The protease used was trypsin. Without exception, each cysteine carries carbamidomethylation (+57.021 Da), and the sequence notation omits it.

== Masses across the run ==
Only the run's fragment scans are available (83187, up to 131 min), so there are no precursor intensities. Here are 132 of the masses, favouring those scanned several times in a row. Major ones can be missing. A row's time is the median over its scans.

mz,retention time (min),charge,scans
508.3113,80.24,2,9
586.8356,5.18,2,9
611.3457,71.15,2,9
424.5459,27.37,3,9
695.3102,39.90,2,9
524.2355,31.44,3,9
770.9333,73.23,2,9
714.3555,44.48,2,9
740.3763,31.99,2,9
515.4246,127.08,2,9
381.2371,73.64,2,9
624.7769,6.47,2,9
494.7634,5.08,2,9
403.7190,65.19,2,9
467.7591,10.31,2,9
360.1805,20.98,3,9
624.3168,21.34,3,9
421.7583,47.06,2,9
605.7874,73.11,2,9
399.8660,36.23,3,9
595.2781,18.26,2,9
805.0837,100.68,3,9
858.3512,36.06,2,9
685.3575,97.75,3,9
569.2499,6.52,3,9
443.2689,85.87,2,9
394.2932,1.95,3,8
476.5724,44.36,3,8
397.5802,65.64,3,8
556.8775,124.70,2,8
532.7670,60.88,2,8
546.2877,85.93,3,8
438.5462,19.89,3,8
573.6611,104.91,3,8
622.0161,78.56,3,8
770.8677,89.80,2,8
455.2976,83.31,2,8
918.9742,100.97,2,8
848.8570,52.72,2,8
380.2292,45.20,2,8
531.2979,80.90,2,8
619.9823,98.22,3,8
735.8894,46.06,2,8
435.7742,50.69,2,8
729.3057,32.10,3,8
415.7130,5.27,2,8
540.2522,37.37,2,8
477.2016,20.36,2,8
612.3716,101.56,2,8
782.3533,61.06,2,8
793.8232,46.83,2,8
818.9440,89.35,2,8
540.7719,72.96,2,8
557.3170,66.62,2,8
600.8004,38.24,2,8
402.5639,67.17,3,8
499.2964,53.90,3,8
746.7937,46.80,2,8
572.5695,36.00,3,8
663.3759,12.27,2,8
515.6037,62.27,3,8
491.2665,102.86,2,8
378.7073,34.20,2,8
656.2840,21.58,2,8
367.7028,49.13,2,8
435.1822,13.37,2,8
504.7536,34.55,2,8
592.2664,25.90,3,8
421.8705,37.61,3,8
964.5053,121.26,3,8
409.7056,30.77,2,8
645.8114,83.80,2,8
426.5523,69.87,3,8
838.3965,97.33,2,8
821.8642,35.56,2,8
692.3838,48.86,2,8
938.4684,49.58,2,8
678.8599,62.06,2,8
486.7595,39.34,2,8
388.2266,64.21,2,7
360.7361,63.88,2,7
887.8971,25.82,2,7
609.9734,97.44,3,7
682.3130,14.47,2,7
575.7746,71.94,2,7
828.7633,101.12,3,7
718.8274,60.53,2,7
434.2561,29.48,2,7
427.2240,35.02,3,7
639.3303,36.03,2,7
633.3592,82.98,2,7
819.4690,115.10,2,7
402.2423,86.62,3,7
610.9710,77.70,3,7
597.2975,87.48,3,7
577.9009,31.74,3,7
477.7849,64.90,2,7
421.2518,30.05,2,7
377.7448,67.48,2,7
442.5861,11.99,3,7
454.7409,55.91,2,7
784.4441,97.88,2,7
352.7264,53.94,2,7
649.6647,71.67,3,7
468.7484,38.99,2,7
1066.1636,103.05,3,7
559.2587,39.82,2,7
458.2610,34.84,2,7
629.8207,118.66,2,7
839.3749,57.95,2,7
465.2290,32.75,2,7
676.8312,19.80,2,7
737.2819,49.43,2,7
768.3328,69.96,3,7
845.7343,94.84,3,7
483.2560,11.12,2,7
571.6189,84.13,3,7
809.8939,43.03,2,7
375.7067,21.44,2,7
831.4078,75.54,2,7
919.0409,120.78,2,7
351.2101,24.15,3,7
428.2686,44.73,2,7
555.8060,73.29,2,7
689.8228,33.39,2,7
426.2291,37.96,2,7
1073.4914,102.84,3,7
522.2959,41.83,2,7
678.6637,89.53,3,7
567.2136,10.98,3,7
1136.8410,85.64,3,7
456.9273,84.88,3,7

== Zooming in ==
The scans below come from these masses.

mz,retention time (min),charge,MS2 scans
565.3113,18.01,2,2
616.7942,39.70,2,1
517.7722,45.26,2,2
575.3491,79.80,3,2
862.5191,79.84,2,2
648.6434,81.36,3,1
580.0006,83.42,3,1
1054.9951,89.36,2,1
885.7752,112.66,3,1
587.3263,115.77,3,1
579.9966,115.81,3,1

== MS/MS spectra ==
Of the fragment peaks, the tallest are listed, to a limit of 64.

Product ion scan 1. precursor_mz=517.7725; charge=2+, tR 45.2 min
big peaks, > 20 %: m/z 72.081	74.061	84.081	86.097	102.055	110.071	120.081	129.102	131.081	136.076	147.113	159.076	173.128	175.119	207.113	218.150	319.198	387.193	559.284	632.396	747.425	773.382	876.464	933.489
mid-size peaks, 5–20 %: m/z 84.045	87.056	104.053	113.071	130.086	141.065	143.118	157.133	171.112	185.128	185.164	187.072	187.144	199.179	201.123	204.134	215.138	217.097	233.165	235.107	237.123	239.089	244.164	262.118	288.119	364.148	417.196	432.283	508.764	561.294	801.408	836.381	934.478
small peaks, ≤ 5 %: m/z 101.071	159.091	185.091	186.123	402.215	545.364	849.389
Rank 1: TGEDSLLTAK
Assignment confidence: 0.99
Peak annotations: 147.113 [y1], 218.150 [y2], 319.198 [y3], 432.283 [y4], 545.364 [y5], 632.396 [y6], 747.425 [y7], 876.464 [y8], 933.489 [y9], 159.076 [b2], 288.119 [b3], 129.102 [y1-H2O], 130.086 [y1-NH3], 201.123 [y2-NH3], 141.065 [b2-H2O], 74.061 [a1], 131.081 [a2], 508.764 [parent-H2O^2], 187.072 [internal-GE], 187.144 [internal-LT-CO], 215.138 [internal-LT], 84.045 [imm(E-H2O)], 84.081 [imm(K-NH3)], 86.097 [imm(L/I)], 102.055 [imm(E)]

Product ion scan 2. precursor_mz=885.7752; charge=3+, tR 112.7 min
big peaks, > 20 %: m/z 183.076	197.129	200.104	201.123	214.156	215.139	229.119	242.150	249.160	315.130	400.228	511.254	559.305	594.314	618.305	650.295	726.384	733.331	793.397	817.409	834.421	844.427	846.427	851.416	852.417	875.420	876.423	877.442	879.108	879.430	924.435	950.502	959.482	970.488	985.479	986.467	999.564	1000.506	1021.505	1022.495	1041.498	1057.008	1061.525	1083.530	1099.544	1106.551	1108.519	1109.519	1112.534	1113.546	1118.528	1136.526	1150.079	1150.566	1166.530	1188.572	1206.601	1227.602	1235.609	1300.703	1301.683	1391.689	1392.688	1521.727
Rank 1: AQDIIDTFDIEGGGTIEKVWDMAK as its M+3 isotope
Assignment confidence: 0.30
Next best: AQDILDTFDIEGGGTIEKVWDMAK as its M+3 isotope [0.30]
The sequence fits with Ile and with Leu.
Peak annotations for the first candidate: 650.295 [y5], 1391.689 [y13], 817.409 [y15^2], 200.104 [b2], 315.130 [b3], 201.123 [y2-NH3], 183.076 [b2-NH3], 879.108 [parent-NH3^3], 1392.688 [y13 13C]

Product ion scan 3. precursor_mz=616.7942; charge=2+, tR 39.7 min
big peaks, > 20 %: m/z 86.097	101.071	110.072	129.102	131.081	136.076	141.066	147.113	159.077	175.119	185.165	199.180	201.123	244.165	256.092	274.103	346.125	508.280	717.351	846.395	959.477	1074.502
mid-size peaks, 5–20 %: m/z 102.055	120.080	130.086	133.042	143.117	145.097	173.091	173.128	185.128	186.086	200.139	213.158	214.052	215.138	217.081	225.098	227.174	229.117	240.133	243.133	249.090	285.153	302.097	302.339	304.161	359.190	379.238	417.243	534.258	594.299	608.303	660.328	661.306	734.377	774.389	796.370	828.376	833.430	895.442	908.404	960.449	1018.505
Rank 1: GTDLEGNEIER
Assignment confidence: 0.99
Peak annotations: 175.119 [y1], 304.161 [y2], 417.243 [y3], 660.328 [y5], 717.351 [y6], 846.395 [y7], 959.477 [y8], 1074.502 [y9], 159.077 [b2], 274.103 [b3], 828.376 [y7-H2O], 141.066 [b2-H2O], 256.092 [b3-H2O], 131.081 [a2], 201.123 [internal-DL-CO], 215.138 [internal-LE-CO], 217.081 [internal-TD], 229.117 [internal-DL], 243.133 [internal-LE], 86.097 [imm(L/I)], 102.055 [imm(E)]

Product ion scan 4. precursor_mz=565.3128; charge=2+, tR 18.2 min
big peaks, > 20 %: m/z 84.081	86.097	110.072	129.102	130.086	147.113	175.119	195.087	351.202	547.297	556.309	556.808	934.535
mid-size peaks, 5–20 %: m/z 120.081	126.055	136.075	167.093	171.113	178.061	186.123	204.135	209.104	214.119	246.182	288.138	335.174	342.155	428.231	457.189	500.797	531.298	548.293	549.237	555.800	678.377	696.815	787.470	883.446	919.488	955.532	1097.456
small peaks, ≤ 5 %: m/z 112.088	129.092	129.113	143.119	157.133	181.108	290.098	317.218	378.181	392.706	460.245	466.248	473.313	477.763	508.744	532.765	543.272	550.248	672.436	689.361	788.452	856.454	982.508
Rank 1: GHFDKAGVAVK as its M+1 isotope
Assignment confidence: 0.99
Peak annotations: 147.113 [y1], 246.182 [y2], 317.218 [y3], 473.313 [y5], 672.436 [y7], 787.470 [y8], 934.535 [y9], 195.087 [b2], 342.155 [b3], 457.189 [b4], 883.446 [b9], 982.508 [b10], 129.102 [y1-H2O], 130.086 [y1-NH3], 167.093 [a2], 555.800 [parent-H2O^2], 556.309 [parent-NH3^2], 84.081 [imm(K-NH3)], 110.072 [imm(H)], 120.081 [imm(F)], 556.808 [parent-NH3^2 13C]

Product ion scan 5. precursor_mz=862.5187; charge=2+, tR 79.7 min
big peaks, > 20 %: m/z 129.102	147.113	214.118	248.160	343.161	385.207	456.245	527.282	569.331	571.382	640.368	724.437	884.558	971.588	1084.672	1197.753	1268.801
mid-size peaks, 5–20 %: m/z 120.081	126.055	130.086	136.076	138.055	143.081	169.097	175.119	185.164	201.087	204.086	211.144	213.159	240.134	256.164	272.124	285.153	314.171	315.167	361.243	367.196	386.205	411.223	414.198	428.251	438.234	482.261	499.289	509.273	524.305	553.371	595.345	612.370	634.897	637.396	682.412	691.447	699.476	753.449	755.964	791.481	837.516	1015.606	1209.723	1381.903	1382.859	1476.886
Rank 1: AAAELALISGQKPLITK
Assignment confidence: 0.99
Peak annotations: 147.113 [y1], 248.160 [y2], 361.243 [y3], 571.382 [y5], 699.476 [y6], 884.558 [y8], 971.588 [y9], 1084.672 [y10], 1197.753 [y11], 1268.801 [y12], 634.897 [y12^2], 691.447 [y13^2], 755.964 [y14^2], 791.481 [y15^2], 143.081 [b2], 214.118 [b3], 343.161 [b4], 456.245 [b5], 527.282 [b6], 640.368 [b7], 753.449 [b8], 1476.886 [b15], 129.102 [y1-H2O], 130.086 [y1-NH3], 553.371 [y5-H2O], 438.234 [b5-H2O], 509.273 [b6-H2O], 315.167 [a4], 428.251 [a5], 499.289 [a6], 612.370 [a7], 201.087 [internal-AE], 211.144 [internal-PL], 272.124 [internal-AAE], 314.171 [internal-AEL], 385.207 [internal-AAEL], 386.205 [internal-ISGQ]

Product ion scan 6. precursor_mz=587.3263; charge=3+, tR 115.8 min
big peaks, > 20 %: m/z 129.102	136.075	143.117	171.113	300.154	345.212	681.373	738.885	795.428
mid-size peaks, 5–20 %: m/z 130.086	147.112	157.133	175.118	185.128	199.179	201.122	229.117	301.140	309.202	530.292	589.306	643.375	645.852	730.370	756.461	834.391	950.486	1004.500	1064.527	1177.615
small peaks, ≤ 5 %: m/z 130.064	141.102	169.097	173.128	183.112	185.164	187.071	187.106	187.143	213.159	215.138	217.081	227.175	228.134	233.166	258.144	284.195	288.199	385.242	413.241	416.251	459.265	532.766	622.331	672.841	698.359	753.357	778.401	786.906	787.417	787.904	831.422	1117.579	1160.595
Rank 1: GIIDAILNGDILNAPTK, carrying a sodium ion in place of a proton (+21.982 Da) at an undetermined site
Assignment confidence: 0.90
Peak annotations: 147.112 [y1], 345.212 [y3], 416.251 [y4], 530.292 [y5], 643.375 [y6], 756.461 [y7], 950.486 [y9], 1064.527 [y10], 532.766 [y10^2], 1177.615 [y11], 589.306 [y11^2], 645.852 [y12^2], 681.373 [y13^2], 738.885 [y14^2], 795.428 [y15^2], 171.113 [b2], 284.195 [b3], 1004.500 [b10], 1117.579 [b11], 129.102 [y1-H2O], 130.086 [y1-NH3], 1160.595 [y11-NH3], 730.370 [y14-NH3^2], 786.906 [y15-NH3^2], 143.117 [a2], 141.102 [internal-AP-CO], 157.133 [internal-AI-CO], 169.097 [internal-AP], 185.128 [internal-AI], 187.071 [internal-DA], 199.179 [internal-II-CO], 201.122 [internal-ID-CO], 227.175 [internal-II], 228.134 [internal-LN], 229.117 [internal-ID], 300.154 [internal-IDA], 413.241 [internal-IIDA]

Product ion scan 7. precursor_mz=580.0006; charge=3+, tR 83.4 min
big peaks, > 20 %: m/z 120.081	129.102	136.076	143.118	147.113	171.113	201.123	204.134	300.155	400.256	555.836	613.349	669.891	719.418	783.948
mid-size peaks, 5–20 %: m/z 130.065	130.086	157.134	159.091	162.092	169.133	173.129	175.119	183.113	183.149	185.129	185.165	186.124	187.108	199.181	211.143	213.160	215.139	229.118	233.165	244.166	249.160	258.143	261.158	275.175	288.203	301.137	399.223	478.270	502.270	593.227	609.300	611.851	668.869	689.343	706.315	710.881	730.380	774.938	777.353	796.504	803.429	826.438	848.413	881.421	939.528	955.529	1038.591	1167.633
Rank 1: GLEVLDTGRPISVPVGK as its M+1 isotope
Assignment confidence: 0.99
Peak annotations: 147.113 [y1], 204.134 [y2], 400.256 [y4], 555.836 [y11^2], 613.349 [y12^2], 669.891 [y13^2], 719.418 [y14^2], 783.948 [y15^2], 171.113 [b2], 300.155 [b3], 399.223 [b4], 129.102 [y1-H2O], 130.086 [y1-NH3], 186.124 [y2-H2O], 187.108 [y2-NH3], 774.938 [y15-H2O^2], 143.118 [a2], 173.129 [internal-IS-CO], 183.113 [internal-IS-H2O], 183.149 [internal-PI-CO], 185.165 [internal-VL-CO], 201.123 [internal-IS], 211.143 [internal-PI], 213.160 [internal-VL], 229.118 [internal-EV]

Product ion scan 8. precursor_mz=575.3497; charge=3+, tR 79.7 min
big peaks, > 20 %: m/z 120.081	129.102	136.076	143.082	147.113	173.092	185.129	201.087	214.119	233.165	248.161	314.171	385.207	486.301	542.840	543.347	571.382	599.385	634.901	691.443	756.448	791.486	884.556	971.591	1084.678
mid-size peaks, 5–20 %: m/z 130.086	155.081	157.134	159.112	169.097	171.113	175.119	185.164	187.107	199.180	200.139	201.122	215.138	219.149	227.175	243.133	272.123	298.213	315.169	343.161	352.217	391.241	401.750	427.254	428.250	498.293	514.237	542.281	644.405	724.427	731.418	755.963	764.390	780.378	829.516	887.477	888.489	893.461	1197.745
The same neutral mass as scan 5, at another charge and at about the same time. The peaks in common include that scan's y5, y8, y9, y10, y12^2, y13^2, y14^2 and y15^2.
Rank 1: AAAELALISGQKPLITK
Assignment confidence: 0.99
Peak annotations: 147.113 [y1], 248.161 [y2], 571.382 [y5], 884.556 [y8], 971.591 [y9], 486.301 [y9^2], 1084.678 [y10], 542.840 [y10^2], 599.385 [y11^2], 634.901 [y12^2], 691.443 [y13^2], 755.963 [y14^2], 791.486 [y15^2], 143.082 [b2], 214.119 [b3], 343.161 [b4], 129.102 [y1-H2O], 130.086 [y1-NH3], 315.169 [a4], 157.134 [internal-LA-CO], 173.092 [internal-AE-CO], 185.129 [internal-LA], 199.180 [internal-LI-CO], 201.087 [internal-AE], 201.122 [internal-IS], 215.138 [internal-IT], 227.175 [internal-LI], 243.133 [internal-EL], 272.123 [internal-AAE], 298.213 [internal-LAL], 314.171 [internal-AEL], 385.207 [internal-AAEL], 427.254 [internal-ELAL], 543.347 [y10^2 13C]

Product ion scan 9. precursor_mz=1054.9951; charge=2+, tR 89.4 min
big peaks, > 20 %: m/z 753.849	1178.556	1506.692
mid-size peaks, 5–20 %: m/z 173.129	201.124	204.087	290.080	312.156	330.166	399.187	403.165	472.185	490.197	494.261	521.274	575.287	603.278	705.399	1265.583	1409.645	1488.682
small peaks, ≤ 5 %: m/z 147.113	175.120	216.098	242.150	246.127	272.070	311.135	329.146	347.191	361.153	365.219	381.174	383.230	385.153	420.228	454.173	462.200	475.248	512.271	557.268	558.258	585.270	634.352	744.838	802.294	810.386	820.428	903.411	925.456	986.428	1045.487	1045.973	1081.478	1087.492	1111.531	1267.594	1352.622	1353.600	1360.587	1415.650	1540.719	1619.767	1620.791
Rank 1: SIECLPGSSPCTDALTCIK
Assignment confidence: 0.90
Peak annotations: 147.113 [y1], 420.228 [y3], 521.274 [y4], 634.352 [y5], 705.399 [y6], 820.428 [y7], 1178.556 [y10], 1265.583 [y11], 1352.622 [y12], 1409.645 [y13], 1506.692 [y14], 753.849 [y14^2], 1619.767 [y15], 810.386 [y15^2], 201.124 [b2], 330.166 [b3], 490.197 [b4], 603.278 [b5], 1488.682 [y14-H2O], 744.838 [y14-H2O^2], 312.156 [b3-H2O], 472.185 [b4-H2O], 585.270 [b5-H2O], 173.129 [a2], 462.200 [a4], 575.287 [a5], 1045.973 [parent-H2O^2], 272.070 [internal-EC-H2O], 290.080 [internal-EC], 329.146 [internal-PGSS], 385.153 [internal-IEC-H2O], 403.165 [internal-IEC]

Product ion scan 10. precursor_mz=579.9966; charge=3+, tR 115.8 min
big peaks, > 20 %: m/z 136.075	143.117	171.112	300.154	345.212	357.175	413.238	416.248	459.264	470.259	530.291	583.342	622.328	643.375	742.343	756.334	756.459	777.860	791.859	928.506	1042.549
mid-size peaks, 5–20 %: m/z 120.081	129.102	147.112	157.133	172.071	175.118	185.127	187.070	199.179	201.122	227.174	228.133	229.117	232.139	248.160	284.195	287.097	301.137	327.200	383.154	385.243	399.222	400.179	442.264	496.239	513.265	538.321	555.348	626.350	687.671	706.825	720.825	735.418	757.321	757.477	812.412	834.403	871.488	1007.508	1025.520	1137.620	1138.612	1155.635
Relative to scan 6, this peptide measures about 21.99 Da lighter. Shared peaks include that scan's b2, b3, y1, y3, y4, y5, y6 and y7. Moved by the same mass: that scan's y9 to 928.506, y10 to 1042.549, y11 to 1155.635.
Rank 1: GIIDAILNGDILNAPTK
Assignment confidence: 0.99
Peak annotations: 147.112 [y1], 248.160 [y2], 345.212 [y3], 416.248 [y4], 530.291 [y5], 643.375 [y6], 756.459 [y7], 871.488 [y8], 928.506 [y9], 1042.549 [y10], 1155.635 [y11], 171.112 [b2], 284.195 [b3], 399.222 [b4], 470.259 [b5], 583.342 [b6], 129.102 [y1-H2O], 327.200 [y3-H2O], 513.265 [y5-NH3], 626.350 [y6-NH3], 1025.520 [y10-NH3], 1137.620 [y11-H2O], 1138.612 [y11-NH3], 143.117 [a2], 442.264 [a5], 555.348 [a6], 157.133 [internal-AI-CO], 172.071 [internal-NG], 185.127 [internal-AI], 187.070 [internal-DA], 199.179 [internal-II-CO], 201.122 [internal-ID-CO], 227.174 [internal-II], 228.133 [internal-LN], 229.117 [internal-ID], 287.097 [internal-NGD], 300.154 [internal-IDA], 400.179 [internal-LNGD], 413.238 [internal-IIDA]

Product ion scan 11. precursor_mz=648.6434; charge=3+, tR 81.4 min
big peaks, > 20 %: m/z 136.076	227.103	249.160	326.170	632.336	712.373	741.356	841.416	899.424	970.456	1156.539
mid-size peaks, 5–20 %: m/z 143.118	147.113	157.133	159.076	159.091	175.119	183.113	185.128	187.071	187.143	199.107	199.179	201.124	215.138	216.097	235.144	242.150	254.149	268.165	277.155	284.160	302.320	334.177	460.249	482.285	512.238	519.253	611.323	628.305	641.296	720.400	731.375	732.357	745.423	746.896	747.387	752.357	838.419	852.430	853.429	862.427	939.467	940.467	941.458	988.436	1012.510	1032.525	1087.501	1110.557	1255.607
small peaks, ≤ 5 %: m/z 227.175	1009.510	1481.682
Rank 1: YIGEPEVWEETEGHIR
Assignment confidence: 0.99
Peak annotations: 175.119 [y1], 482.285 [y4], 611.323 [y5], 712.373 [y6], 841.416 [y7], 970.456 [y8], 1156.539 [y9], 1255.607 [y10], 628.305 [y10^2], 1481.682 [y12], 741.356 [y12^2], 277.155 [b2], 334.177 [b3], 732.357 [y12-H2O^2], 249.160 [a2], 159.076 [internal-GE-CO], 187.071 [internal-GE], 199.107 [internal-EP-CO], 227.103 [internal-EP], 326.170 [internal-PEV], 641.296 [internal-PEVWE], 136.076 [imm(Y)], 159.091 [imm(W)]
Apparently also in the isolation window: AAVAEMKDGDVILLENTR/3 at m/z 649.01, with 242.150 [b3], 519.253 [y4], 632.336 [y5], 745.423 [y6], 988.436 [b10]

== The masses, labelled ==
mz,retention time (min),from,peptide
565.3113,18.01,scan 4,GHFDKAGVAVK as its M+1 isotope
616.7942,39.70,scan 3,GTDLEGNEIER
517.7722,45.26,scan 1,TGEDSLLTAK
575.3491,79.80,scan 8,AAAELALISGQKPLITK
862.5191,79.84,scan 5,AAAELALISGQKPLITK
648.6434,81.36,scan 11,YIGEPEVWEETEGHIR
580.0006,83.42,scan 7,GLEVLDTGRPISVPVGK as its M+1 isotope
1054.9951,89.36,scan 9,SIECLPGSSPCTDALTCIK
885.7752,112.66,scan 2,AQDIIDTFDIEGGGTIEKVWDMAK as its M+3 isotope (only a guess)
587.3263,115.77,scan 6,"GIIDAILNGDILNAPTK, carrying a sodium ion in place of a proton (+21.982 Da) at an undetermined site"
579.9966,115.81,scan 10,GIIDAILNGDILNAPTK